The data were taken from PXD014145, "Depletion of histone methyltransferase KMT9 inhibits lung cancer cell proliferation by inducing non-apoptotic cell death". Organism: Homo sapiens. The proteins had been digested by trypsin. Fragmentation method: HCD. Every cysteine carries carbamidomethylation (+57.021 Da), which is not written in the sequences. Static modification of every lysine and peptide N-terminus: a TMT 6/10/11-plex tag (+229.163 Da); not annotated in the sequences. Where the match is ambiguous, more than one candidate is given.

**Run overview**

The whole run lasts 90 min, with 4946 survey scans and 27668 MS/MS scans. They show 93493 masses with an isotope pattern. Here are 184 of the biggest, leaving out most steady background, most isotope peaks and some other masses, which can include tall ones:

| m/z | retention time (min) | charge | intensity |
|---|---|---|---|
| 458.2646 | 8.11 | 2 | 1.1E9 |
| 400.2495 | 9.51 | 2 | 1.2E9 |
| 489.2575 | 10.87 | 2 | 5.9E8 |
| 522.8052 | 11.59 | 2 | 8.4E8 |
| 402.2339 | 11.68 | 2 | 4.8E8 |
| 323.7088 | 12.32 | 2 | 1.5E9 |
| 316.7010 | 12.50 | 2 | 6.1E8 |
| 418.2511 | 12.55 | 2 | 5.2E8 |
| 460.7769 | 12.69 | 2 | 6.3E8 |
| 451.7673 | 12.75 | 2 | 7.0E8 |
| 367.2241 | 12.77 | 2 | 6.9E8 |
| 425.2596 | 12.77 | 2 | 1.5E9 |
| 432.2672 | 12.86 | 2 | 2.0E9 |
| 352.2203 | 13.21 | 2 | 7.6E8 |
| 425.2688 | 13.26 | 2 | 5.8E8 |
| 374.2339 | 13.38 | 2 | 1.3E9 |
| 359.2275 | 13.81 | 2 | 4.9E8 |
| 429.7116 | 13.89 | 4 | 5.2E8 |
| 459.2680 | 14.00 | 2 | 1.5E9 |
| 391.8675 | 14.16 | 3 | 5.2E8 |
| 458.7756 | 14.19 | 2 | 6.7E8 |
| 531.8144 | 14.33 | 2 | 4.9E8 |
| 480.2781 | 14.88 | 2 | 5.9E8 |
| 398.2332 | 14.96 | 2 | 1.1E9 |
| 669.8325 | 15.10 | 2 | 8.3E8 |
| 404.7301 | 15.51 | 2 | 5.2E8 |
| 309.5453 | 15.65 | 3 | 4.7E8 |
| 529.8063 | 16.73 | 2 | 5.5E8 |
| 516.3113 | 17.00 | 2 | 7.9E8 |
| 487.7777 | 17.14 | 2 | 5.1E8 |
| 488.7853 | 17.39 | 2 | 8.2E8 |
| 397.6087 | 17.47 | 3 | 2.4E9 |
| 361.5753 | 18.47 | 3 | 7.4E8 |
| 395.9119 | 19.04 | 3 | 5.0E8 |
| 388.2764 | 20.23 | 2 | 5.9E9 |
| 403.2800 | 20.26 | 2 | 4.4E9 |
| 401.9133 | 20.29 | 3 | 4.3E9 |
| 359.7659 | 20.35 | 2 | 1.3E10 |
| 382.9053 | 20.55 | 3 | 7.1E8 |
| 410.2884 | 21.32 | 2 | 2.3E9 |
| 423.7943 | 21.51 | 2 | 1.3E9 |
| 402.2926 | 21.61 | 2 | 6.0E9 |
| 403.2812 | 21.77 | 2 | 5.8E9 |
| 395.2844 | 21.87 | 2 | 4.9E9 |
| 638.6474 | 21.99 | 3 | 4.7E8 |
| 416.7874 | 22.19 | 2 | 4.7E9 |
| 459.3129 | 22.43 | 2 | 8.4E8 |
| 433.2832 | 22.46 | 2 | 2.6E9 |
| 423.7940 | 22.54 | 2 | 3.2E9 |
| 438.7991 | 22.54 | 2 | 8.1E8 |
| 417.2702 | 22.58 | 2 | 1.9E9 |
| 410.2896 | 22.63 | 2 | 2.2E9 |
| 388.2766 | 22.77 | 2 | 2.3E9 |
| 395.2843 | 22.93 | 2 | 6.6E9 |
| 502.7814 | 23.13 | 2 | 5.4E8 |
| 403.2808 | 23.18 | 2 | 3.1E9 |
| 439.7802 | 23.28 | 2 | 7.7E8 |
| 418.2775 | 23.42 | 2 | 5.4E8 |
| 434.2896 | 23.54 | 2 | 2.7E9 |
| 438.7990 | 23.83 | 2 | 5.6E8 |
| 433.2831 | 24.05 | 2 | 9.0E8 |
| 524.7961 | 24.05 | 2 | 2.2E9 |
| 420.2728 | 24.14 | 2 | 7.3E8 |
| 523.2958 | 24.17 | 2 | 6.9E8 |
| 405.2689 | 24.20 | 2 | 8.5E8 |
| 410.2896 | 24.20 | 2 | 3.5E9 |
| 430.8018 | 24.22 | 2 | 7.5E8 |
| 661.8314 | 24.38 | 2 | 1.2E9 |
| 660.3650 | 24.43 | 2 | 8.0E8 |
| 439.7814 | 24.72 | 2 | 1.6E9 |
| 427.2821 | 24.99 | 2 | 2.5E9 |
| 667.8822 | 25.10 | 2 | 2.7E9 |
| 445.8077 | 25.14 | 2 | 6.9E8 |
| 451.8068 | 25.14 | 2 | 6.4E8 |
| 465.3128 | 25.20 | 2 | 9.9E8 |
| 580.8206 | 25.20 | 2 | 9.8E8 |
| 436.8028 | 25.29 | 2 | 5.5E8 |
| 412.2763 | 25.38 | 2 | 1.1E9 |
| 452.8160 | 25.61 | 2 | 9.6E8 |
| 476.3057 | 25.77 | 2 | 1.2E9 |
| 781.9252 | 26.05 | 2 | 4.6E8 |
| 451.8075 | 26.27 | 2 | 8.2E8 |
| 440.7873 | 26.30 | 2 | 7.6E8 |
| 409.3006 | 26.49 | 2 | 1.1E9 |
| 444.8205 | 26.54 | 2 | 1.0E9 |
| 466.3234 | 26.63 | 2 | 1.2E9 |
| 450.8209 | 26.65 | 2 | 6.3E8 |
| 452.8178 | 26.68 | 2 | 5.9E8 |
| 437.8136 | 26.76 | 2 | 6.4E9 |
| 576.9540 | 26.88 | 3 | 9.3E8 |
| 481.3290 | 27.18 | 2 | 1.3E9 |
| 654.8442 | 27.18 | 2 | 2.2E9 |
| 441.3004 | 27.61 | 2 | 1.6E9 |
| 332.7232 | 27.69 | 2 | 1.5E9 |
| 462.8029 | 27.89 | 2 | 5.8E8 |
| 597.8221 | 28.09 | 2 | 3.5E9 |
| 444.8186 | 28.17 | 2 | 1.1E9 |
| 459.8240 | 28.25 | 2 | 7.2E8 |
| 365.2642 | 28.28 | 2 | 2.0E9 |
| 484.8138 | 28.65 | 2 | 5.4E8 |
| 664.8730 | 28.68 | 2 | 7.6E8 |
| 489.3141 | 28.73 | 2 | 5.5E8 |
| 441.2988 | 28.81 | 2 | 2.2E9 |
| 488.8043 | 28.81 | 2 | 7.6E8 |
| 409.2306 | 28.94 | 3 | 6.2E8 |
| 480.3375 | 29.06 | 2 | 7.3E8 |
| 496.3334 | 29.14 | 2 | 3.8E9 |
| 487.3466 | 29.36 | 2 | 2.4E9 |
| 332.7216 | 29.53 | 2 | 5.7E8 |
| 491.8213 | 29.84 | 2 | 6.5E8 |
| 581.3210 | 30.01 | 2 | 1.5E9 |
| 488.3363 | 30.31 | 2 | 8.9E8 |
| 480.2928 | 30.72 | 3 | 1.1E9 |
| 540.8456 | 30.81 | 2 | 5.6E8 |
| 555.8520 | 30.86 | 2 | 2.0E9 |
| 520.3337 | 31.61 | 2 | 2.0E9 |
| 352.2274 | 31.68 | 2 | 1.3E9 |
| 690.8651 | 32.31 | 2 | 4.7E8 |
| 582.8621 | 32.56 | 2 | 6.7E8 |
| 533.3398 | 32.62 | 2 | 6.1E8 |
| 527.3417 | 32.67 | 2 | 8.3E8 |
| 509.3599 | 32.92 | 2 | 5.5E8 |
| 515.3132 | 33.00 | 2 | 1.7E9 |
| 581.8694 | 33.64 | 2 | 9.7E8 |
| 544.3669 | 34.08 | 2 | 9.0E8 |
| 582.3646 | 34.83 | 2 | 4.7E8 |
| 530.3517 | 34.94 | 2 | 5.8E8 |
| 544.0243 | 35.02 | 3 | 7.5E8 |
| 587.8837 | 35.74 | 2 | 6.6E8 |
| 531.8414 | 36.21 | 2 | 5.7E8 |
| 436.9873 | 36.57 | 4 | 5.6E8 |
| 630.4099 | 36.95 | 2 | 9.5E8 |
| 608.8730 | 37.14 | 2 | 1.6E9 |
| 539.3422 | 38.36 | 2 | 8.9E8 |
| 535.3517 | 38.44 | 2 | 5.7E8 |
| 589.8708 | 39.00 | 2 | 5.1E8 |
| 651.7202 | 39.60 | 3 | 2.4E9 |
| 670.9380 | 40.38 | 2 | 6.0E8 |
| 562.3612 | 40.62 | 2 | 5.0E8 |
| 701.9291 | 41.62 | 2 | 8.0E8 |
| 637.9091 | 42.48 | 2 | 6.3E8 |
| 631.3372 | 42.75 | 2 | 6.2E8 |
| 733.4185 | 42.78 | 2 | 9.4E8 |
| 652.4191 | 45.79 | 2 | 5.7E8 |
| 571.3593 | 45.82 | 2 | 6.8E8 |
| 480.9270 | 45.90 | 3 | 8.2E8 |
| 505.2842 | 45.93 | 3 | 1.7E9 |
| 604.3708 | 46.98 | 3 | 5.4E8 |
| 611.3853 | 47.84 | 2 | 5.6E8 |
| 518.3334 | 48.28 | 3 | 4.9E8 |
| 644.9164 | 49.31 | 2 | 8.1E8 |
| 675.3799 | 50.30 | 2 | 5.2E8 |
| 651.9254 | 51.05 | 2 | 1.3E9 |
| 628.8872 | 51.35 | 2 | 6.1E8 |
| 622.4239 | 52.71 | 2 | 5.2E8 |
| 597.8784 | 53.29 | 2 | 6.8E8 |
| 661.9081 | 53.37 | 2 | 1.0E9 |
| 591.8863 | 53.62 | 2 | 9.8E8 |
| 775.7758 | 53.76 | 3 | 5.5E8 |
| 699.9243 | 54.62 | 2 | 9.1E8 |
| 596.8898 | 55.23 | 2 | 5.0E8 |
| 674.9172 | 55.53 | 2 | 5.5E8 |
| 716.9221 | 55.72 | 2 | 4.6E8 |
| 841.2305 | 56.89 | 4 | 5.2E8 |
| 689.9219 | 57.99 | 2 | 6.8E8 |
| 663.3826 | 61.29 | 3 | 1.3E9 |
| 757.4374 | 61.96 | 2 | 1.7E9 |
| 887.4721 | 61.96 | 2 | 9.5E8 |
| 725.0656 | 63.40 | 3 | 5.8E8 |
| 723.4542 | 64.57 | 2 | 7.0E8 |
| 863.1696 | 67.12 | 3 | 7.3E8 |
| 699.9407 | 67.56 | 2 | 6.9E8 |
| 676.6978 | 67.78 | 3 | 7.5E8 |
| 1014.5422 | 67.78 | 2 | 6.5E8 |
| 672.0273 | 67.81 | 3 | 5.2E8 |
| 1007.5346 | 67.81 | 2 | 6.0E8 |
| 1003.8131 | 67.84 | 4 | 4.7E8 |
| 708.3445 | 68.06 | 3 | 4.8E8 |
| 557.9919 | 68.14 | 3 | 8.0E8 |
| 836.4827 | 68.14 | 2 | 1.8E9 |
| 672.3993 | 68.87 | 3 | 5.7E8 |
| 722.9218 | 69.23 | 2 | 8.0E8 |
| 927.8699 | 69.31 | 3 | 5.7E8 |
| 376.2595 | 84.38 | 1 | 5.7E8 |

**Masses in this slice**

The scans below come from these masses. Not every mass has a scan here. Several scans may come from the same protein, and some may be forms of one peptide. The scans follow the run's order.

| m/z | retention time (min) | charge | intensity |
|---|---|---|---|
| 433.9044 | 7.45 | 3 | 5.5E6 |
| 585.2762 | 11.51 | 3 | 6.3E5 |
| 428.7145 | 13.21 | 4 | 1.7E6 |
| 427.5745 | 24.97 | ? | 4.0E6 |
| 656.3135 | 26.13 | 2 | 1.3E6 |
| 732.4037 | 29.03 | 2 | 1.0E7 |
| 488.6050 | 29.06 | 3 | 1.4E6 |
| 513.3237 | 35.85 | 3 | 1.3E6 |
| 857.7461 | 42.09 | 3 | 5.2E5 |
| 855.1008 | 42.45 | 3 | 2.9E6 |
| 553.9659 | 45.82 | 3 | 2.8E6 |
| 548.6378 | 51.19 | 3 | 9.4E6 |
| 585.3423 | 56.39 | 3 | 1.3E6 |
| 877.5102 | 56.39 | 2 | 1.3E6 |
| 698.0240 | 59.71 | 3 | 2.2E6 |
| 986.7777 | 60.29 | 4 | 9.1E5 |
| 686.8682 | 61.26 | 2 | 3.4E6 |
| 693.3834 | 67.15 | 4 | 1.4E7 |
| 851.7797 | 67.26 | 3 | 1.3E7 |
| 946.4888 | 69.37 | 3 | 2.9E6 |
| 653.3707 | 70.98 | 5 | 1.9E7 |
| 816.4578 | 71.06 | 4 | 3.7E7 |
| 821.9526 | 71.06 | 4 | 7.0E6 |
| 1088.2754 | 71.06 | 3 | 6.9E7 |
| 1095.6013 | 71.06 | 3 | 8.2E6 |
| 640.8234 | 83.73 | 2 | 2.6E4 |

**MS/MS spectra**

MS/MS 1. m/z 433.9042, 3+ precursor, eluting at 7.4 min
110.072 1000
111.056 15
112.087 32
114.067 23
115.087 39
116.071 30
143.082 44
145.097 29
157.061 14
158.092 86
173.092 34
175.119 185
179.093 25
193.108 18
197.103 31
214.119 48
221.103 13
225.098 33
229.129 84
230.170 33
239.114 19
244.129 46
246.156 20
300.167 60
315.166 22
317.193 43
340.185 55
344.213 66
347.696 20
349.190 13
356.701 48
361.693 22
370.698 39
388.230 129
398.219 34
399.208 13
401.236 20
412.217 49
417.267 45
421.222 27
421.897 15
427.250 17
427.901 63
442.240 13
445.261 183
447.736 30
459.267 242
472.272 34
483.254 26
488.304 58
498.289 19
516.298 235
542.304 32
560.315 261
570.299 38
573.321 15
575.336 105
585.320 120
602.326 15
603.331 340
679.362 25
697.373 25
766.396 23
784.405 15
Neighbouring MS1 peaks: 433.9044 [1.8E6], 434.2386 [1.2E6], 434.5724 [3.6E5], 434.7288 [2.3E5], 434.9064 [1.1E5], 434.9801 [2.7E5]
Assignment: NTASHTAAAAR - 99%
Protein: Solute carrier family 12 member 7 (SLC12A7, Q9Y666)
Fragment annotation: 175.119 y1, 246.156 y2, 317.193 y3, 388.230 y4, 459.267 y5, 560.315 y6, 697.373 y7, 349.190 y7++, 784.405 y8, 344.213 b1, 445.261 b2, 516.298 b3, 603.331 b4, 370.698 b5++, 421.222 b6++, 158.092 y1-NH3, 229.129 y2-NH3, 300.167 y3-NH3, 442.240 y5-NH3, 542.304 y6-H2O, 679.362 y7-H2O, 340.185 y7-H2O++, 766.396 y8-H2O, 427.250 b2-H2O, 498.289 b3-H2O, 585.320 b4-H2O, 361.693 b5-H2O++, 412.217 b6-H2O++, 447.736 b7-H2O++, 483.254 b8-H2O++, 417.267 a2, 488.304 a3, 575.336 a4, 427.901 precursor-H2O+++, 115.087 int. AA-CO, 143.082 int. AA, 145.097 int. TA-CO, 173.092 int. TA, 197.103 int. SH-CO, 214.119 int. AAA, 221.103 int. HT-H2O, 225.098 int. SH, 239.114 int. HT, 244.129 int. TAA, 315.166 int. TAAA, 110.072 imm(H), 112.087 imm(R-NH3), 230.170 tag ion

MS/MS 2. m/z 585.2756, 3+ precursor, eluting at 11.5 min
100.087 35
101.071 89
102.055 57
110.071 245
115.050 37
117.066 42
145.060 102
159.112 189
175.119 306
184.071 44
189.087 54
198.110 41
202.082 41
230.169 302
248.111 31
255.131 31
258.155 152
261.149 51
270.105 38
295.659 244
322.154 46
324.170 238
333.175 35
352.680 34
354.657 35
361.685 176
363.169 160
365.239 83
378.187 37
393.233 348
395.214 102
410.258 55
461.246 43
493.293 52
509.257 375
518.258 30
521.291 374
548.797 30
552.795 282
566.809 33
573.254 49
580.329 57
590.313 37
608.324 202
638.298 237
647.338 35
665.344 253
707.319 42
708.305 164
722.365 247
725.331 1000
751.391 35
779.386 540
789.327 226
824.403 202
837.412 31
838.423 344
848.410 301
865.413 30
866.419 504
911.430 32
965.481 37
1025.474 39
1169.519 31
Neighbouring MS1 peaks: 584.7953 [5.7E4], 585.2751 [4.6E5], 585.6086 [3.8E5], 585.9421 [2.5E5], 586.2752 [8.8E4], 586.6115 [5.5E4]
Assignment: YQSGGGSVSENHM(+15.99)R - 99%
Protein: Cytochrome P450 20A1 (CYP20A1, Q6UW02)
Fragment annotation: 175.119 y1, 322.154 y2, 573.254 y4, 789.327 y6, 393.233 b1, 521.291 b2, 608.324 b3, 665.344 b4, 722.365 b5, 779.386 b6, 866.419 b7, 965.481 b8, 258.155 y2-CH4SO, 395.214 y3-CH4SO, 509.257 y4-CH4SO, 638.298 y5-CH4SO, 725.331 y6-CH4SO, 824.403 y7-CH4SO, 911.430 y8-CH4SO, 1025.474 y10-CH4SO, 1169.519 y12-CH4SO, 590.313 b3-H2O, 647.338 b4-H2O, 848.410 b7-H2O, 365.239 a1, 493.293 a2, 580.329 a3, 751.391 a6, 838.423 a7, 115.050 int. GG, 117.066 int. SG-CO, 145.060 int. SG, 184.071 int. SGG-H2O, 202.082 int. SGG, 101.071 imm(Q), 102.055 imm(E), 110.071 imm(H), 230.169 tag ion

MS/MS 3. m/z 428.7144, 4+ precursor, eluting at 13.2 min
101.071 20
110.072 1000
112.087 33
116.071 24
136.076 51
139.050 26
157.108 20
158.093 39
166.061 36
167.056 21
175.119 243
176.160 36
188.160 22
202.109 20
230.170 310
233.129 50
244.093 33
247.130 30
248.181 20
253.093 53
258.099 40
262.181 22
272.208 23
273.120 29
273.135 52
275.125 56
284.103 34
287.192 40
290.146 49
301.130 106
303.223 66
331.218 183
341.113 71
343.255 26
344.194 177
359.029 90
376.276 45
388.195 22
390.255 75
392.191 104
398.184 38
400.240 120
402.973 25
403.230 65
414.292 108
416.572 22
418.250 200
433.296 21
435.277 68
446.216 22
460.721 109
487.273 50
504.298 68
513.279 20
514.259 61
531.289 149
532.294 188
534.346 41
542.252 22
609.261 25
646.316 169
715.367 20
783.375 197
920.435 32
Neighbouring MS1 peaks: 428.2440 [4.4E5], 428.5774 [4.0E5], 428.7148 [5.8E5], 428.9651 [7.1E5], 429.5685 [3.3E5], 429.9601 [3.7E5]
Assignment: TSNPYHHDQLDR - 99%
Protein: Cyclin-dependent kinase 8 (CDK8, P49336)
Fragment annotation: 175.119 y1, 290.146 y2, 403.230 y3, 531.289 y4, 646.316 y5, 783.375 y6, 392.191 y6++, 920.435 y7, 460.721 y7++, 542.252 y8++, 331.218 b1, 418.250 b2, 532.294 b3, 157.108 y1-H2O, 158.093 y1-NH3, 273.120 y2-NH3, 513.279 y4-H2O, 514.259 y4-NH3, 400.240 b2-H2O, 303.223 a1, 390.255 a2, 504.298 a3, 244.093 int. DQ, 247.130 int. HH-CO, 253.093 int. HD, 273.135 int. YH-CO, 275.125 int. HH, 301.130 int. YH, 398.184 int. PYH, 101.071 imm(Q), 110.072 imm(H), 112.087 imm(R-NH3), 136.076 imm(Y), 230.170 tag ion

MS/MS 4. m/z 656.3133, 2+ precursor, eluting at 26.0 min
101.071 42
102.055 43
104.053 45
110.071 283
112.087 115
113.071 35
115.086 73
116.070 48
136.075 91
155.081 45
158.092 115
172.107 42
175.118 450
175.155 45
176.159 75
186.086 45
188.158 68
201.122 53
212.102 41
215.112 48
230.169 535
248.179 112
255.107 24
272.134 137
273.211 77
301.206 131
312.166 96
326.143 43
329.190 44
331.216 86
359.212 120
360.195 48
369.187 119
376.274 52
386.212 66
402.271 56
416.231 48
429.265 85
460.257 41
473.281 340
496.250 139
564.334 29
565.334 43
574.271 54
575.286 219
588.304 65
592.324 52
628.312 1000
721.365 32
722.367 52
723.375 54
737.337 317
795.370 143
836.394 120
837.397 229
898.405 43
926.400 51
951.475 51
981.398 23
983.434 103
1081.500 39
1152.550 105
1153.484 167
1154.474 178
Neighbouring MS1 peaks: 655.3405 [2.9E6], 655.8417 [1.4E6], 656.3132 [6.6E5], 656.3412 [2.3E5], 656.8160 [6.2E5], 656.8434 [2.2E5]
Assignment: TEDYGMGPGR - 99%
Protein: Mediator of RNA polymerase II transcription subunit 12 (MED12, Q93074)
Fragment annotation: 175.118 y1, 329.190 y3, 386.212 y4, 574.271 y6, 737.337 y7, 981.398 y9, 331.216 b1, 460.257 b2, 575.286 b3, 795.370 b5, 926.400 b6, 983.434 b7, 158.092 y1-NH3, 215.112 y2-NH3, 312.166 y3-NH3, 369.187 y4-NH3, 212.102 int. GPG, 102.055 imm(E), 104.053 imm(M), 112.087 imm(R-NH3), 136.075 imm(Y), 230.169 tag ion

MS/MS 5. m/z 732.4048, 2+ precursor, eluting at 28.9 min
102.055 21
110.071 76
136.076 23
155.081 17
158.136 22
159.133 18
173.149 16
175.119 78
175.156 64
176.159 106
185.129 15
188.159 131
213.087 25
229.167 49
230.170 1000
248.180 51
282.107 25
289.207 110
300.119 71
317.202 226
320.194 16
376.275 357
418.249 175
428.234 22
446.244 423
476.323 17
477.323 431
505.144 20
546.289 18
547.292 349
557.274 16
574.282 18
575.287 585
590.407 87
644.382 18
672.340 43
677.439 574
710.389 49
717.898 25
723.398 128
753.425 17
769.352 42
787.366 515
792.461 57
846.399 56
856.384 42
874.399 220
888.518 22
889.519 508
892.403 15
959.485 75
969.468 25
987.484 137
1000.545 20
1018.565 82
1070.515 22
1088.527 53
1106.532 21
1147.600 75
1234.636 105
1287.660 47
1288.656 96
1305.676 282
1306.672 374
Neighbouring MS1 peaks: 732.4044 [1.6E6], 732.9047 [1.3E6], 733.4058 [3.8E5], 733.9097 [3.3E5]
Assignment: SEEPDSITK - 99%
Protein: E3 SUMO-protein ligase RanBP2 (RANBP2, P49792)
Fragment annotation: 376.275 y1, 477.323 y2, 590.407 y3, 677.439 y4, 792.461 y5, 889.519 y6, 1018.565 y7, 1147.600 y8, 317.202 b1, 446.244 b2, 575.287 b3, 672.340 b4, 787.366 b5, 874.399 b6, 987.484 b7, 1088.527 b8, 1000.545 y7-H2O, 428.234 b2-H2O, 557.274 b3-H2O, 769.352 b5-H2O, 856.384 b6-H2O, 969.468 b7-H2O, 1070.515 b8-H2O, 289.207 a1, 418.249 a2, 547.292 a3, 846.399 a6, 959.485 a7, 723.398 precursor-H2O++, 213.087 int. PD, 282.107 int. PDS-H2O, 300.119 int. PDS, 102.055 imm(E), 230.170 tag ion

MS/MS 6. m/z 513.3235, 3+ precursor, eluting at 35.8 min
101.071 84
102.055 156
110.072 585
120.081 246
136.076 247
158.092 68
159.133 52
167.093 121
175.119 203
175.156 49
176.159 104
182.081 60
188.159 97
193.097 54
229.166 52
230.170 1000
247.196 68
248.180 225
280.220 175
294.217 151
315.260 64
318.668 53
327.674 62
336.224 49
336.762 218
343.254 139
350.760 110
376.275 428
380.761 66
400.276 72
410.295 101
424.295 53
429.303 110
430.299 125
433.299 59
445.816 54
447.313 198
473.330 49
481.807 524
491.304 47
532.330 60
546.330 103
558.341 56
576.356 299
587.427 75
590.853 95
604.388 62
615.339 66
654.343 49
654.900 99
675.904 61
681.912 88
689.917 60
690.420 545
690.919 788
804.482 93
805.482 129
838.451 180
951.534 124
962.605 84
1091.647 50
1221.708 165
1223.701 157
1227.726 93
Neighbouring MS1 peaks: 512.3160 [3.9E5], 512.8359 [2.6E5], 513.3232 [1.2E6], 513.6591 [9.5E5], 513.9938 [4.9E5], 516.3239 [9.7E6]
Assignment: KIFDEAK - 99%
Protein: E3 SUMO-protein ligase RanBP2 (RANBP2, P49792) (or a close relative)
Fragment annotation: 376.275 y1, 447.313 y2, 576.356 y3, 838.451 y5, 951.534 y6, 587.427 b1, 294.217 b1++, 350.760 b2++, 424.295 b3++, 962.605 b4, 481.807 b4++, 1091.647 b5, 546.330 b5++, 429.303 y2-H2O, 558.341 y3-H2O, 102.055 imm(E), 120.081 imm(F), 230.170 tag ion

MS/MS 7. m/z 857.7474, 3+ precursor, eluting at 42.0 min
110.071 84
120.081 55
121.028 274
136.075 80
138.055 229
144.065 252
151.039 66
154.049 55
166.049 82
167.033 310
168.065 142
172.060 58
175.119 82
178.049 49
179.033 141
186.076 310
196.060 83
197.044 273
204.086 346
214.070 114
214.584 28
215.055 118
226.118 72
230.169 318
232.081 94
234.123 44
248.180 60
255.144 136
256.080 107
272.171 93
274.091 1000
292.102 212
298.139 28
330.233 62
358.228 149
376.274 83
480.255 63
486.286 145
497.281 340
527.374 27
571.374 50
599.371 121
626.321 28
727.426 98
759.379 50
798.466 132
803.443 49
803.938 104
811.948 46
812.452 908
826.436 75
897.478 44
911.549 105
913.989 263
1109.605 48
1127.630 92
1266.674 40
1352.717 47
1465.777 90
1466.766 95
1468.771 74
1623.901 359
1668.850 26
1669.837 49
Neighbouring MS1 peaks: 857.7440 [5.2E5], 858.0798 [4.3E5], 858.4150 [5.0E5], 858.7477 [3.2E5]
Assignment: QQLQALS(+947.32)EPQPR - 90%
Protein: Golgi membrane protein 1 (GOLM1, Q8NBJ4)
Fragment annotation: 175.119 y1, 272.171 y2, 497.281 y4, 626.321 y5, 826.436 y7, 897.478 y8, 1266.674 y11, 358.228 b1, 486.286 b2, 599.371 b3, 727.426 b4, 798.466 b5, 911.549 b6, 1127.630 b8, 255.144 y2-NH3, 480.255 y4-NH3, 1109.605 b8-H2O, 330.233 a1, 571.374 a3, 138.055 oxonium HexNAc fragment, 144.065 oxonium HexNAc fragment, 168.065 oxonium HexNAc-2H2O, 186.076 oxonium HexNAc-H2O, 204.086 oxonium HexNAc, 274.091 oxonium NeuAc-H2O, 292.102 oxonium NeuAc, 812.452 Y0++, 913.989 Y1++, 1623.901 Y0, 226.118 int. PQ, 230.169 tag ion

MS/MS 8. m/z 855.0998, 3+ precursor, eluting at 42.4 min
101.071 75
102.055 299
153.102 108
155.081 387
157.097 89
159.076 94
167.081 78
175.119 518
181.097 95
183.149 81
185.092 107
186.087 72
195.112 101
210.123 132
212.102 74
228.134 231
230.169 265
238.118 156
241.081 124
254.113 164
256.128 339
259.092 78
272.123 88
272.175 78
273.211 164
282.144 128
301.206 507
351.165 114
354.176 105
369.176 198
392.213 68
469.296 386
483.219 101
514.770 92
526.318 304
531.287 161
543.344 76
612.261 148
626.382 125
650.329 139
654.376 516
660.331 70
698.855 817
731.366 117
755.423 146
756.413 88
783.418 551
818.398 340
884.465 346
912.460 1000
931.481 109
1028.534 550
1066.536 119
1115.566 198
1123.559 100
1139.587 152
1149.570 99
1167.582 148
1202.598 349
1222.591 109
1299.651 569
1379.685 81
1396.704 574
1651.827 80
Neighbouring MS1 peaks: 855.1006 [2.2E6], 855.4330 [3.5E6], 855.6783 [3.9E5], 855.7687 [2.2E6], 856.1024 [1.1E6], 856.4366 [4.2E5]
Assignment: APAGQEEPGTPPSSPLSAEQLDR - 99%
Protein: Uracil-DNA glycosylase (UNG, P13051)
Fragment annotation: 175.119 y1, 531.287 y4, 660.331 y5, 731.366 y6, 818.398 y7, 931.481 y8, 1028.534 y9, 514.770 y9++, 1115.566 y10, 1202.598 y11, 1299.651 y12, 650.329 y12++, 1396.704 y13, 698.855 y13++, 1651.827 y16, 301.206 b1, 469.296 b3, 526.318 b4, 654.376 b5, 783.418 b6, 912.460 b7, 1066.536 b9, 1167.582 b10, 1379.685 y13-NH3, 1149.570 b10-H2O, 273.211 a1, 626.382 a5, 755.423 a6, 884.465 a7, 1139.587 a10, 155.081 int. PG, 157.097 int. PS-CO, 159.076 int. GT, 167.081 int. PS-H2O, 185.092 int. PS, 186.087 int. GQ, 195.112 int. PP, 238.118 int. PGT-H2O, 241.081 int. EE-H2O, 254.113 int. PSS-H2O, 256.128 int. PGT, 259.092 int. EE, 272.123 int. PSS, 282.144 int. PPS, 354.176 int. PAGQ, 369.176 int. PPSS, 483.219 int. PAGQE, 612.261 int. PAGQEE, 101.071 imm(Q), 102.055 imm(E), 230.169 tag ion

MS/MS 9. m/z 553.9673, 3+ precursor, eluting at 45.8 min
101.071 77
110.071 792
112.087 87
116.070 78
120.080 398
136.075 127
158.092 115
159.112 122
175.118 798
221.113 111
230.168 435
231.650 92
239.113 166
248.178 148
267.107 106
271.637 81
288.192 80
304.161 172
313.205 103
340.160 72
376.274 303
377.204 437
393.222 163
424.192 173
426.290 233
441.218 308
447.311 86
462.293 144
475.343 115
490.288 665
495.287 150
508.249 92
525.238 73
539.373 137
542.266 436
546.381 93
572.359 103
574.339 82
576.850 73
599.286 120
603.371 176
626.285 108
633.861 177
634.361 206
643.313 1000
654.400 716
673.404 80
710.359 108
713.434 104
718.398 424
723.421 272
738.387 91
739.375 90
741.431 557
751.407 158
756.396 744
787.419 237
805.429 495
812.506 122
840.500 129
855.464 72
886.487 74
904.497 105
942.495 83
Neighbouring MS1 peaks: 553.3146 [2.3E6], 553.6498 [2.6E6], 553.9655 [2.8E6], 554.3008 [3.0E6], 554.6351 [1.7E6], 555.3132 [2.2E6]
Assignment: M(+15.99)LLDSVLTTHER - 99%
Protein: Large ribosomal subunit protein mL48 (MRPL48, Q96GC5)
Fragment annotation: 175.118 y1, 304.161 y2, 441.218 y3, 221.113 y3++, 542.266 y4, 271.637 y4++, 643.313 y5, 756.396 y6, 855.464 y7, 942.495 y8, 377.204 b1, 490.288 b2, 603.371 b3, 718.398 b4, 805.429 b5, 904.497 b6, 158.092 y1-NH3, 424.192 y3-NH3, 525.238 y4-NH3, 626.285 y5-NH3, 738.387 y6-H2O, 739.375 y6-NH3, 426.290 b2-CH4SO, 539.373 b3-CH4SO, 654.400 b4-CH4SO, 741.431 b5-CH4SO, 787.419 b5-H2O, 840.500 b6-CH4SO, 886.487 b6-H2O, 462.293 a2, 239.113 int. TH, 267.107 int. HE, 340.160 int. TTH, 110.071 imm(H), 112.087 imm(R-NH3), 230.168 tag ion

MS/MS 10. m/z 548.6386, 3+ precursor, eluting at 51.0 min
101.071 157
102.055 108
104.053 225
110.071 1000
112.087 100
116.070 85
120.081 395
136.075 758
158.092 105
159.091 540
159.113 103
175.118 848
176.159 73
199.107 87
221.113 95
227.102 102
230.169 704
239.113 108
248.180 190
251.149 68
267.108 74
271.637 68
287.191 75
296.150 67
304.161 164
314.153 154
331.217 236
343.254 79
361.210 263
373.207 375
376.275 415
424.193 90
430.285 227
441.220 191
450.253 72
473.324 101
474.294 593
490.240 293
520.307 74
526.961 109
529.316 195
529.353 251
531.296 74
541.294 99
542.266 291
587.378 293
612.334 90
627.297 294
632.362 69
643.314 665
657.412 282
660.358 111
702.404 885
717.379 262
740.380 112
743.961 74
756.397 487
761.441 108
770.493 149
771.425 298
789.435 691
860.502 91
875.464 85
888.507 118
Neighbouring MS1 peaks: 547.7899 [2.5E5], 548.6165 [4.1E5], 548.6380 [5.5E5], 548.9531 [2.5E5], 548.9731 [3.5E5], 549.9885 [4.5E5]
Against scan 9, the neutral mass is about 15.99 Da lighter. The peaks in common include scan 9's y1, y2, y3, y3++, y4, y4++, y5 and y6. Moved by the same mass: that scan's b1 to 361.210, b2 to 474.294, b3 to 587.378, b4 to 702.404, b5 to 789.435.
Assignment: MLLDSVLTTHER - 99%
Protein: Large ribosomal subunit protein mL48 (MRPL48, Q96GC5)
Fragment annotation: 175.118 y1, 304.161 y2, 441.220 y3, 221.113 y3++, 542.266 y4, 271.637 y4++, 643.314 y5, 756.397 y6, 361.210 b1, 474.294 b2, 587.378 b3, 702.404 b4, 789.435 b5, 888.507 b6, 158.092 y1-NH3, 424.193 y3-NH3, 771.425 b5-H2O, 761.441 a5, 239.113 int. TH, 267.108 int. HE, 102.055 imm(E), 104.053 imm(M), 110.071 imm(H), 112.087 imm(R-NH3), 230.169 tag ion
Looks chimeric with: TPTMGWLHWER [z=3] - 490.240 y3, 529.316 b3, 627.297 y4, 660.358 b4, 717.379 b5, 740.380 y5

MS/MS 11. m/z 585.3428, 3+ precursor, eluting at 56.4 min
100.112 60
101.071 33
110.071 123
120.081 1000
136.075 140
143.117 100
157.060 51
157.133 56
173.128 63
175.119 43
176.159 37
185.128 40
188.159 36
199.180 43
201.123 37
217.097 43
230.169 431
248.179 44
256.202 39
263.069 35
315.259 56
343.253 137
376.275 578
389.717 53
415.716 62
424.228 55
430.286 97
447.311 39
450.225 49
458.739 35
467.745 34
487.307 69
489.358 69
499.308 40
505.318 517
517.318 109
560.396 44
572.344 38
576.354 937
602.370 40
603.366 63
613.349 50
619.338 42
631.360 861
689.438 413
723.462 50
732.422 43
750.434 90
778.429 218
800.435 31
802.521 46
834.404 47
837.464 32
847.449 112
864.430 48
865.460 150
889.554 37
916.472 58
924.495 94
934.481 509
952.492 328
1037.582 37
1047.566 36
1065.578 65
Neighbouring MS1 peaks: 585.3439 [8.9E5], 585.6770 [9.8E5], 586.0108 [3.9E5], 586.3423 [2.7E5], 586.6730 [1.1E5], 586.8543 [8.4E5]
Assignment: ISSNFSSIIAEK - 99%
Protein: Mediator of RNA polymerase II transcription subunit 12 (MED12, Q93074)
Fragment annotation: 376.275 y1, 505.318 y2, 576.354 y3, 689.438 y4, 802.521 y5, 889.554 y6, 343.253 b1, 430.286 b2, 517.318 b3, 631.360 b4, 778.429 b5, 865.460 b6, 952.492 b7, 1065.578 b8, 487.307 y2-H2O, 499.308 b3-H2O, 613.349 b4-H2O, 847.449 b6-H2O, 934.481 b7-H2O, 1047.566 b8-H2O, 315.259 a1, 603.366 a4, 750.434 a5, 837.464 a6, 924.495 a7, 1037.582 a8, 157.133 int. IA-CO, 173.128 int. SI-CO, 185.128 int. IA, 201.123 int. SI, 120.081 imm(F), 230.169 tag ion

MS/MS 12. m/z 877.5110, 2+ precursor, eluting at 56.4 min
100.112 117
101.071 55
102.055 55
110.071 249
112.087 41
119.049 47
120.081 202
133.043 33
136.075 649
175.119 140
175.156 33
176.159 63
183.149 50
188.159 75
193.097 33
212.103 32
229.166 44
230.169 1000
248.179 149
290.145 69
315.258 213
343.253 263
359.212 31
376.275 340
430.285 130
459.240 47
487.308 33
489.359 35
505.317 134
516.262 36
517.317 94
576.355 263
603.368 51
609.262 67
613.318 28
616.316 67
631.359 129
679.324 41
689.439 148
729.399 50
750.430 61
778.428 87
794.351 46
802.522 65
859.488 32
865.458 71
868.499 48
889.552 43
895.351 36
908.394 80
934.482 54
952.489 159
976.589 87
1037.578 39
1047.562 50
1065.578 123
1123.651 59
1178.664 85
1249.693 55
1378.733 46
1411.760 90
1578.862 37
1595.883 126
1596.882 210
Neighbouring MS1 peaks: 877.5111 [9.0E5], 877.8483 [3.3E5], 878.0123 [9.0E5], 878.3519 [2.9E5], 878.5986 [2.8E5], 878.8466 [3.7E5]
The same neutral mass as scan 11, at another charge and at about the same time. The peaks in common include that scan's b7, b8, y1, y2, y3, y4, y5 and y6.
Assignment: ISSNFSSIIAEK - 99%
Protein: Mediator of RNA polymerase II transcription subunit 12 (MED12, Q93074)
Fragment annotation: 376.275 y1, 505.317 y2, 576.355 y3, 689.439 y4, 802.522 y5, 889.552 y6, 976.589 y7, 1123.651 y8, 1411.760 y11, 343.253 b1, 430.285 b2, 517.317 b3, 631.359 b4, 778.428 b5, 865.458 b6, 952.489 b7, 1065.578 b8, 1178.664 b9, 1249.693 b10, 1378.733 b11, 487.308 y2-H2O, 934.482 b7-H2O, 1047.562 b8-H2O, 315.258 a1, 603.368 a4, 750.430 a5, 1037.578 a8, 868.499 precursor-H2O++, 102.055 imm(E), 120.081 imm(F), 230.169 tag ion

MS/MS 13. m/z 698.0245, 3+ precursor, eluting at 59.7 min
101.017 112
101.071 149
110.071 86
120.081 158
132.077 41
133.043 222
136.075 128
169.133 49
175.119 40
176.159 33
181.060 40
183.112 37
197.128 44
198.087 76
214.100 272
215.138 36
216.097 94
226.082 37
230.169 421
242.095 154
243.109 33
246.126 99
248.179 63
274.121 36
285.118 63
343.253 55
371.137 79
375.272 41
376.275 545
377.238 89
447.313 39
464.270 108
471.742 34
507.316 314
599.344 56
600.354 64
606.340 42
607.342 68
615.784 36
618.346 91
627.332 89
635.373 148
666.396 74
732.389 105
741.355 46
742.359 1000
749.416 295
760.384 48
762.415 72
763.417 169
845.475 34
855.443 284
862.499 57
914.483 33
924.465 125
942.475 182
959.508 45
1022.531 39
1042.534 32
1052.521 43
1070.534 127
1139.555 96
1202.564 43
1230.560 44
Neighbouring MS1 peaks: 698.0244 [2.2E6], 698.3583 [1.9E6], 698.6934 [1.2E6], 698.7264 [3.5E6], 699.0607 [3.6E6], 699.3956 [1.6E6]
Assignment: FSYDLSQCINQMK - 99%
Protein: Golgi membrane protein 1 (GOLM1, Q8NBJ4)
Fragment annotation: 376.275 y1, 507.316 y2, 635.373 y3, 749.416 y4, 862.499 y5, 1022.531 y6, 377.238 b1, 464.270 b2, 627.332 b3, 742.359 b4, 855.443 b5, 942.475 b6, 1070.534 b7, 1230.560 b8, 618.346 y3-NH3, 732.389 y4-NH3, 845.475 y5-NH3, 924.465 b6-H2O, 1052.521 b7-H2O, 599.344 a3, 914.483 a6, 1042.534 a7, 1202.564 a8, 198.087 int. SQ-H2O, 216.097 int. SQ, 243.109 int. NQ, 246.126 int. CI-CO, 274.121 int. CI, 101.071 imm(Q), 120.081 imm(F), 133.043 imm(C(cam)), 136.075 imm(Y), 230.169 tag ion

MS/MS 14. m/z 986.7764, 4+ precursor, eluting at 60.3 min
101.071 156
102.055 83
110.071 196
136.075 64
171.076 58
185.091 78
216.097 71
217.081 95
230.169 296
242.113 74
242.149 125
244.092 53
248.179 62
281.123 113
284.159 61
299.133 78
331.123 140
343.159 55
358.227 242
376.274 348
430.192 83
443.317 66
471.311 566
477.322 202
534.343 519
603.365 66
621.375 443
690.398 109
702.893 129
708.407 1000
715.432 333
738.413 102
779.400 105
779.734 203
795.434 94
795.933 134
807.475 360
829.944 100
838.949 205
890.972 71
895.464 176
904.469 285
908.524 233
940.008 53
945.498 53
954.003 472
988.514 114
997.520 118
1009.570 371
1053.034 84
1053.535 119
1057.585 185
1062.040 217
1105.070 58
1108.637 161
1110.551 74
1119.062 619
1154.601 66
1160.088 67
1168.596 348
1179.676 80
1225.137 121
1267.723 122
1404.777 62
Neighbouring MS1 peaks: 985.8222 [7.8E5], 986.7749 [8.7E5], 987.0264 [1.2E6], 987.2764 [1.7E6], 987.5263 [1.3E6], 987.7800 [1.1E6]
Assignment: QIPFPSGTPLHANSMVSENVIQSTAVTTVSSGTK - 99%
Protein: Aminoacyl tRNA synthase complex-interacting multifunctional protein 1 (AIMP1, Q12904)
Fragment annotation: 376.274 y1, 477.322 y2, 534.343 y3, 621.375 y4, 708.407 y5, 807.475 y6, 908.524 y7, 1009.570 y8, 1108.637 y9, 1179.676 y10, 358.227 b1, 471.311 b2, 715.432 b4, 1057.585 b8, 1267.723 b10, 1404.777 b11, 702.893 b11++, 738.413 b12++, 795.434 b13++, 838.949 b14++, 904.469 b15++, 954.003 b16++, 997.520 b17++, 1062.040 b18++, 1119.062 b19++, 1168.596 b20++, 1225.137 b21++, 603.365 y4-H2O, 690.398 y5-H2O, 829.944 b14-H2O++, 895.464 b15-H2O++, 945.498 b16-NH3++, 988.514 b17-H2O++, 1053.034 b18-H2O++, 1053.535 b18-NH3++, 1110.551 b19-NH3++, 1160.088 b20-NH3++, 443.317 a2, 185.091 int. PS, 216.097 int. QS, 217.081 int. SE, 242.113 int. PSG, 242.149 int. IQ, 244.092 int. EN, 331.123 int. SEN, 343.159 int. ENV, 430.192 int. VSEN, 101.071 imm(Q), 102.055 imm(E), 110.071 imm(H), 230.169 tag ion, 795.933 b13++ isotope

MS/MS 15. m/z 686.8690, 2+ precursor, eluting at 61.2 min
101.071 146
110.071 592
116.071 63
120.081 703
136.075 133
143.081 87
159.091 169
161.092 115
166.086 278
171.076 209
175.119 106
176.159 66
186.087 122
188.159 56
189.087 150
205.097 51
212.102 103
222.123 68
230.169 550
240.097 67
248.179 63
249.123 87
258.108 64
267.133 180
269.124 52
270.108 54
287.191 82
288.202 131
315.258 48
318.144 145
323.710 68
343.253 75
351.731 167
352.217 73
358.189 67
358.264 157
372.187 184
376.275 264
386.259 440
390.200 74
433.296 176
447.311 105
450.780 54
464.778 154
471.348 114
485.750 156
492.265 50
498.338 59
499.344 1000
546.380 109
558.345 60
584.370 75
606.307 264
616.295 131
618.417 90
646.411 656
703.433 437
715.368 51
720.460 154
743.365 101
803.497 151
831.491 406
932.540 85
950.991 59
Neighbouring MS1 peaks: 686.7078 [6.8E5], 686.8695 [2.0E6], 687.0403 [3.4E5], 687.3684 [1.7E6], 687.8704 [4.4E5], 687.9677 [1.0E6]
Assignment: GVIFGQTSSTF - 99%
Protein: E3 SUMO-protein ligase RanBP2 (RANBP2, P49792) (or a close relative)
Fragment annotation: 166.086 y1, 267.133 y2, 287.191 b1, 386.259 b2, 499.344 b3, 646.411 b4, 703.433 b5, 831.491 b6, 932.540 b7, 249.123 y2-H2O, 358.264 a2, 471.348 a3, 618.417 a4, 803.497 a6, 161.092 int. TS-CO, 171.076 int. TS-H2O, 186.087 int. GQ, 189.087 int. TS, 205.097 int. FG, 101.071 imm(Q), 120.081 imm(F), 230.169 tag ion

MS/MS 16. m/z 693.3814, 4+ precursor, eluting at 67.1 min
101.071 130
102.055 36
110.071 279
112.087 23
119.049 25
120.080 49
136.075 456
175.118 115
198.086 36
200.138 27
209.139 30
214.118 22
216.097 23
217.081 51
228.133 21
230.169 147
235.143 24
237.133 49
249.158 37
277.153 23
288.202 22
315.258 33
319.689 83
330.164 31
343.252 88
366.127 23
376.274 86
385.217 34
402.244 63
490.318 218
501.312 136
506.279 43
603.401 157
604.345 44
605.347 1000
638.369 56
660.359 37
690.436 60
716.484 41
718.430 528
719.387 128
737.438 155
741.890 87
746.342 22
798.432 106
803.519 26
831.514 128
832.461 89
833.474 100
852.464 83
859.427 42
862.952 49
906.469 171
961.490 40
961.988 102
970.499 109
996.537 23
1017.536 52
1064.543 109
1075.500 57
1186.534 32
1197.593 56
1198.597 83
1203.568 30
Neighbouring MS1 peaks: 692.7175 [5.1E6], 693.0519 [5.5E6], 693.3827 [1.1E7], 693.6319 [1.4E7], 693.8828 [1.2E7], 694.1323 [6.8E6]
Assignment: LFDLIQSELYVRPDDVHVNIR - 99%
Protein: E3 SUMO-protein ligase RanBP2 (RANBP2, P49792) (or a close relative)
Fragment annotation: 175.118 y1, 288.202 y2, 402.244 y3, 501.312 y4, 638.369 y5, 319.689 y5++, 737.438 y6, 852.464 y7, 1064.543 y9, 660.359 y11++, 741.890 y12++, 798.432 y13++, 862.952 y14++, 906.469 y15++, 970.499 y16++, 343.252 b1, 490.318 b2, 605.347 b3, 718.430 b4, 831.514 b5, 1017.536 b15++, 385.217 y3-NH3, 961.490 y16-H2O++, 961.988 y16-NH3++, 315.258 a1, 690.436 a4, 803.519 a5, 198.086 int. QS-H2O, 200.138 int. NI-CO, 209.139 int. VH-CO, 214.118 int. VN, 216.097 int. QS, 217.081 int. SE, 228.133 int. NI, 237.133 int. VH, 249.158 int. LY-CO, 277.153 int. LY, 330.164 int. SEL, 101.071 imm(Q), 102.055 imm(E), 110.071 imm(H), 112.087 imm(R-NH3), 120.080 imm(F), 136.075 imm(Y), 230.169 tag ion

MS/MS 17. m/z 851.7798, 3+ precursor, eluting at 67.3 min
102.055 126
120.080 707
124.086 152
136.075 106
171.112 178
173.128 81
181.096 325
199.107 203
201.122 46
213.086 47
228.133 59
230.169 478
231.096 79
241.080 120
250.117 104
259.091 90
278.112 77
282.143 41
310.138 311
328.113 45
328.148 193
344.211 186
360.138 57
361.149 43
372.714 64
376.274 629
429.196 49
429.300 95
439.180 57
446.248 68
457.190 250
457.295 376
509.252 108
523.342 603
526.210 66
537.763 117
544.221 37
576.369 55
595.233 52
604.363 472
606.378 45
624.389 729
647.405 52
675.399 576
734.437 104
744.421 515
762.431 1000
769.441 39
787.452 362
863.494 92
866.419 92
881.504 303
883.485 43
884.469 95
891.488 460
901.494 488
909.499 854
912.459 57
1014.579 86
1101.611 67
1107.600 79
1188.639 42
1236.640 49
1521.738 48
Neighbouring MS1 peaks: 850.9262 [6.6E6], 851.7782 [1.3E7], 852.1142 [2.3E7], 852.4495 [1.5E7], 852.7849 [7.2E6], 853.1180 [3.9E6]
Assignment: NLFASFPTEESSINYTFK - 99%
Protein: E3 SUMO-protein ligase RanBP2 (RANBP2, P49792)
Fragment annotation: 376.274 y1, 523.342 y2, 624.389 y3, 787.452 y4, 901.494 y5, 1014.579 y6, 1101.611 y7, 1188.639 y8, 344.211 b1, 457.295 b2, 604.363 b3, 675.399 b4, 762.431 b5, 909.499 b6, 1107.600 b8, 1236.640 b9, 606.378 y3-H2O, 769.441 y4-H2O, 883.485 y5-H2O, 884.469 y5-NH3, 744.421 b5-H2O, 891.488 b6-H2O, 1521.738 b12-H2O, 429.300 a2, 576.369 a3, 647.405 a4, 734.437 a5, 881.504 a6, 171.112 int. PT-CO, 173.128 int. SI-CO, 181.096 int. PT-H2O, 199.107 int. PT, 201.122 int. SI, 213.086 int. TE-H2O, 228.133 int. IN, 231.096 int. TE, 241.080 int. EE-H2O, 250.117 int. NY-CO, 259.091 int. EE, 278.112 int. NY, 310.138 int. PTE-H2O, 328.148 int. PTE, 360.138 int. TEE, 457.190 int. PTEE, 544.221 int. PTEES, 102.055 imm(E), 120.080 imm(F), 136.075 imm(Y), 230.169 tag ion

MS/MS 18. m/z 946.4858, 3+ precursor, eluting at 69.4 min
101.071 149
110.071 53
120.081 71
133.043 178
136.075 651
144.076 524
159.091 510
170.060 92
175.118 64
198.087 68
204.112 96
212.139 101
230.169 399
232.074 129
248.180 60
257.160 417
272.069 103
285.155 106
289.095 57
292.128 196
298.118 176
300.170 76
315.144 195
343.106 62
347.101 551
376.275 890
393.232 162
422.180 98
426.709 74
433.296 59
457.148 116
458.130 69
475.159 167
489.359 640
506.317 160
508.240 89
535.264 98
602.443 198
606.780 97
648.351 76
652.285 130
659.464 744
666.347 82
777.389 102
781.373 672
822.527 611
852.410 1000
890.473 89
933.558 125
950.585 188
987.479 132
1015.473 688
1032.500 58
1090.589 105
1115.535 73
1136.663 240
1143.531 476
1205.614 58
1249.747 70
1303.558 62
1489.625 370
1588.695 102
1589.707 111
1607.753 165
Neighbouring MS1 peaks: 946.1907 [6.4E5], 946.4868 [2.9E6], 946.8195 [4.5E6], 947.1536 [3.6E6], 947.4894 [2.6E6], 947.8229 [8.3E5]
Assignment: YLCDAYQCADVIWQYGLLK - 99%
Protein: Glutathione S-transferase LANCL1 (LANCL1, O43813)
Fragment annotation: 376.275 y1, 489.359 y2, 602.443 y3, 659.464 y4, 822.527 y5, 950.585 y6, 1136.663 y7, 1249.747 y8, 393.232 b1, 506.317 b2, 666.347 b3, 781.373 b4, 852.410 b5, 1015.473 b6, 1143.531 b7, 1303.558 b8, 1489.625 b10, 1588.695 b11, 933.558 y6-NH3, 987.479 a6, 1115.535 a7, 232.074 int. CA, 289.095 int. QC, 292.128 int. YQ, 300.170 int. IW, 315.144 int. WQ, 347.101 int. CDA, 475.159 int. QCAD, 101.071 imm(Q), 133.043 imm(C(cam)), 136.075 imm(Y), 159.091 imm(W), 230.169 tag ion, 1589.707 b11 isotope

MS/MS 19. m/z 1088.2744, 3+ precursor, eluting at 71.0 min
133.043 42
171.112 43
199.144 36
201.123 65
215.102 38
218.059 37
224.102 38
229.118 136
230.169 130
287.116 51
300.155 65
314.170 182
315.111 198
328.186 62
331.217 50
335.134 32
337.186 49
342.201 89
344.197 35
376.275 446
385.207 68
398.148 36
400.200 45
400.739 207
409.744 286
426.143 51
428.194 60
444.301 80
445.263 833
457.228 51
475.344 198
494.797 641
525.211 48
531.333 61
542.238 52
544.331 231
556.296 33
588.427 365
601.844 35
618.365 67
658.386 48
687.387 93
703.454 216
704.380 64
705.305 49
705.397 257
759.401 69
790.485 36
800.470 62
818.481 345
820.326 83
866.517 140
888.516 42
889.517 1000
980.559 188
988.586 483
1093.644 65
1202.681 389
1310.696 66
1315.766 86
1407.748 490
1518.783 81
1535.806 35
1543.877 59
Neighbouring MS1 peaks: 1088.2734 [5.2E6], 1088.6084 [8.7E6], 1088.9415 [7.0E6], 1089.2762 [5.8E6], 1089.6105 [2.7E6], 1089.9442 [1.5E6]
Assignment: TISSSLAVVDLIDAIQPGCINYDLVK - 99%
Protein: Plastin-3 (PLS3, P13797)
Fragment annotation: 376.275 y1, 475.344 y2, 588.427 y3, 703.454 y4, 866.517 y5, 980.559 y6, 1093.644 y7, 1310.696 y9, 1407.748 y10, 704.380 y10++, 1535.806 y11, 331.217 b1, 444.301 b2, 531.333 b3, 618.365 b4, 705.397 b5, 818.481 b6, 889.517 b7, 988.586 b8, 1202.681 b10, 1315.766 b11, 1543.877 b13, 1518.783 y11-NH3, 759.401 y11-H2O++, 687.387 b5-H2O, 800.470 b6-H2O, 790.485 a6, 171.112 int. AV, 199.144 int. VV, 201.123 int. IS, 215.102 int. VD, 218.059 int. GC, 229.118 int. DL, 300.155 int. IDA, 314.170 int. VVD, 315.111 int. PGC, 328.186 int. VDL, 342.201 int. DLI, 385.207 int. AVVD, 428.194 int. PGCI, 457.228 int. DLID, 542.238 int. PGCIN, 705.305 int. PGCINY, 133.043 imm(C(cam)), 230.169 tag ion

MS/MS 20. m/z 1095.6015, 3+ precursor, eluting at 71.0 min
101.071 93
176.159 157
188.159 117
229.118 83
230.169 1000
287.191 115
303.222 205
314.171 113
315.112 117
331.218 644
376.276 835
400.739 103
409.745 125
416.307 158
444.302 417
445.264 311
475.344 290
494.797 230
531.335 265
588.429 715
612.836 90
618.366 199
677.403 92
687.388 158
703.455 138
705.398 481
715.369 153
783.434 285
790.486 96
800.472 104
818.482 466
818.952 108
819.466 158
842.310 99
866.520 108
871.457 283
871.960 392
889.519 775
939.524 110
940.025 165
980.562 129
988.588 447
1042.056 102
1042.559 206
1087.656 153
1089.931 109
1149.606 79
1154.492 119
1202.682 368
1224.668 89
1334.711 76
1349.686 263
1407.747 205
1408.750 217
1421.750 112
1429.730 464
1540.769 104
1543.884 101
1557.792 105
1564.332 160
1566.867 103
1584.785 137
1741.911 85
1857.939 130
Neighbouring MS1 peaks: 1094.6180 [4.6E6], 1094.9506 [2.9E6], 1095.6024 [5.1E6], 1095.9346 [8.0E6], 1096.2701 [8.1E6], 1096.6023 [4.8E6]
Assignment: no confident match

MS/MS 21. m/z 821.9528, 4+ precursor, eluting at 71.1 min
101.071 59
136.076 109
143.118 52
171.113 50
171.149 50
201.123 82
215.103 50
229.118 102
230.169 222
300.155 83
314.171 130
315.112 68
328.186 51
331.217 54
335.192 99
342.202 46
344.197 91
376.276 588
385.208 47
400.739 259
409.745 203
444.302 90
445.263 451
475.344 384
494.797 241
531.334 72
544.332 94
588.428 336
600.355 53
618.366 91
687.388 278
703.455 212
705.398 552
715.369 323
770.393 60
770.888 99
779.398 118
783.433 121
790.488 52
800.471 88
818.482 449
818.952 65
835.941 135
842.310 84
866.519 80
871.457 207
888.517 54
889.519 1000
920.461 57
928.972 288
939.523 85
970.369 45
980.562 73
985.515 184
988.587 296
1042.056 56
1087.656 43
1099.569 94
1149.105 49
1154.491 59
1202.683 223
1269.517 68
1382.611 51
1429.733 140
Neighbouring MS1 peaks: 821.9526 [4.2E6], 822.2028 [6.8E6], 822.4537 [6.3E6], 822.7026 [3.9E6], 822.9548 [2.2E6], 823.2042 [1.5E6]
Assignment: none found

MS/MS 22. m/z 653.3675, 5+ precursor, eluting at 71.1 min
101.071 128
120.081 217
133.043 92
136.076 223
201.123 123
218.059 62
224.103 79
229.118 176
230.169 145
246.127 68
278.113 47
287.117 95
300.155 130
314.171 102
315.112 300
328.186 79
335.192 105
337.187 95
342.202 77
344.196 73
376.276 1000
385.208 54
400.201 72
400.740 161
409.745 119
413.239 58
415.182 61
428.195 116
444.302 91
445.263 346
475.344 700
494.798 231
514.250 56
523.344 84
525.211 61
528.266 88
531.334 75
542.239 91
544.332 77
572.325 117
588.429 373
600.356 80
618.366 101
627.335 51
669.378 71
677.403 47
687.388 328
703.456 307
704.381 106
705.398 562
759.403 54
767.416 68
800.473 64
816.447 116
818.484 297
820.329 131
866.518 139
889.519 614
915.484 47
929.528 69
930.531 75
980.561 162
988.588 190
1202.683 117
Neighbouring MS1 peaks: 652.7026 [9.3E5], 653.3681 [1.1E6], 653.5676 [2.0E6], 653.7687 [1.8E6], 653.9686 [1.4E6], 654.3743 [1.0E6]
Same neutral mass as scan 19, in a different charge state and at about the same time. The peaks in common include that scan's b10, y1, y2, y3, y4, y5, y6 and y10++.
Assignment: TISSSLAVVDLIDAIQPGCINYDLVK - 99%
Protein: Plastin-3 (PLS3, P13797)
Fragment annotation: 376.276 y1, 475.344 y2, 588.429 y3, 703.456 y4, 866.518 y5, 980.561 y6, 704.381 y10++, 444.302 b2, 531.334 b3, 618.366 b4, 705.398 b5, 818.484 b6, 889.519 b7, 988.588 b8, 1202.683 b10, 759.403 y11-H2O++, 600.356 b4-H2O, 687.388 b5-H2O, 800.473 b6-H2O, 677.403 a5, 201.123 int. IS, 218.059 int. GC, 229.118 int. DL, 278.113 int. NY, 300.155 int. IDA, 314.171 int. VVD, 315.112 int. PGC, 328.186 int. VDL, 342.202 int. DLI, 385.208 int. AVVD, 413.239 int. LIDA, 428.195 int. PGCI, 542.239 int. PGCIN, 101.071 imm(Q), 133.043 imm(C(cam)), 136.076 imm(Y), 230.169 tag ion
Looks chimeric with: NLDPFLLFDEFK [z=3] - 523.344 y2, 572.325 b3, 669.378 b4, 767.416 y4, 816.447 b5, 929.528 b6

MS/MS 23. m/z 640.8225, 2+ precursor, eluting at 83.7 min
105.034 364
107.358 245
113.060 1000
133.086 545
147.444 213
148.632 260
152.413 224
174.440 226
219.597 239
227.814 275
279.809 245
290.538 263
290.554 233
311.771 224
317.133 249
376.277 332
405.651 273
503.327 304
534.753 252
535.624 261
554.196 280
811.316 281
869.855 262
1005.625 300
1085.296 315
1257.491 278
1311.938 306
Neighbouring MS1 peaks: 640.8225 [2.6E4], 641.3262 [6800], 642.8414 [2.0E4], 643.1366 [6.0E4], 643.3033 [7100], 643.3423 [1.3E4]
Assignment: no peptide assigned

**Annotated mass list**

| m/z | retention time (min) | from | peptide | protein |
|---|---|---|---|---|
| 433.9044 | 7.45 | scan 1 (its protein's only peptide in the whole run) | NTASHTAAAAR | SLC12A7 (rests on one peptide) |
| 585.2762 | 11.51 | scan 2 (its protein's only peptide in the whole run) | YQSGGGSVSENHM(+15.99)R | CYP20A1 (rests on one peptide) |
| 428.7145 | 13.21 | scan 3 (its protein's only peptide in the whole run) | TSNPYHHDQLDR | CDK8 (rests on one peptide) |
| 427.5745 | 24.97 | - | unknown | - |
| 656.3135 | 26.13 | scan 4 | TEDYGMGPGR | MED12 |
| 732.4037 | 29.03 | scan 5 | SEEPDSITK | RANBP2 |
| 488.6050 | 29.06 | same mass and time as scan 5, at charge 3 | SEEPDSITK | RANBP2 |
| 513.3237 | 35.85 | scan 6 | KIFDEAK | RANBP2 (or a close relative) |
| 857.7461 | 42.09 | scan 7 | QQLQALS(+947.32)EPQPR | GOLM1 |
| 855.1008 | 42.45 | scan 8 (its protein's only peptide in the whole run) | APAGQEEPGTPPSSPLSAEQLDR | UNG (rests on one peptide) |
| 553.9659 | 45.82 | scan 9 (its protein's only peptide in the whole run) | M(+15.99)LLDSVLTTHER | MRPL48 (rests on one peptide) |
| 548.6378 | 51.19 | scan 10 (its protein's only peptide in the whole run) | MLLDSVLTTHER | MRPL48 (rests on one peptide) |
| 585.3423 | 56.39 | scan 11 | ISSNFSSIIAEK | MED12 |
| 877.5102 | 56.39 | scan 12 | ISSNFSSIIAEK | MED12 |
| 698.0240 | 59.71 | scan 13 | FSYDLSQCINQMK | GOLM1 |
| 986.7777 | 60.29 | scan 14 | QIPFPSGTPLHANSMVSENVIQSTAVTTVSSGTK | AIMP1 |
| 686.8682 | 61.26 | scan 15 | GVIFGQTSSTF | RANBP2 (or a close relative) |
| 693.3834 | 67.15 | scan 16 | LFDLIQSELYVRPDDVHVNIR | RANBP2 (or a close relative) |
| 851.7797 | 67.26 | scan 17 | NLFASFPTEESSINYTFK | RANBP2 |
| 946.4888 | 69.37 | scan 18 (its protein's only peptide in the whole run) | YLCDAYQCADVIWQYGLLK | LANCL1 (rests on one peptide) |
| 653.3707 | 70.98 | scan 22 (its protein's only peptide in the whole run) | TISSSLAVVDLIDAIQPGCINYDLVK | PLS3 (rests on one peptide) |
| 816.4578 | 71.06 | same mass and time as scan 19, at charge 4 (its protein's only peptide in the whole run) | TISSSLAVVDLIDAIQPGCINYDLVK | PLS3 (rests on one peptide) |
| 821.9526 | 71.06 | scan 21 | unknown | - |
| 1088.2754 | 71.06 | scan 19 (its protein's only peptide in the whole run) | TISSSLAVVDLIDAIQPGCINYDLVK | PLS3 (rests on one peptide) |
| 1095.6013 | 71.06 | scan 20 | unknown | - |
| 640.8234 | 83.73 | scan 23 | unknown | - |

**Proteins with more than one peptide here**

- Scans 4, 11 and 12: 2 peptides of Mediator of RNA polymerase II transcription subunit 12 (MED12, Q93074). These scans cover residues 69-80 and 1799-1808 of its 2177 residues.
- Scans 5, 6, 15, 16 and 17: 5 peptides of E3 SUMO-protein ligase RanBP2 (RANBP2, P49792). These scans cover residues 150-170, 1935-1945, 2434-2440, 2595-2612 and 2793-2801 of its 3224 residues. 3 of the peptides could also come from a close relative.
- Scans 7 and 13: 2 peptides of Golgi membrane protein 1 (GOLM1, Q8NBJ4). These scans cover residues 152-164 and 198-209 of its 401 residues.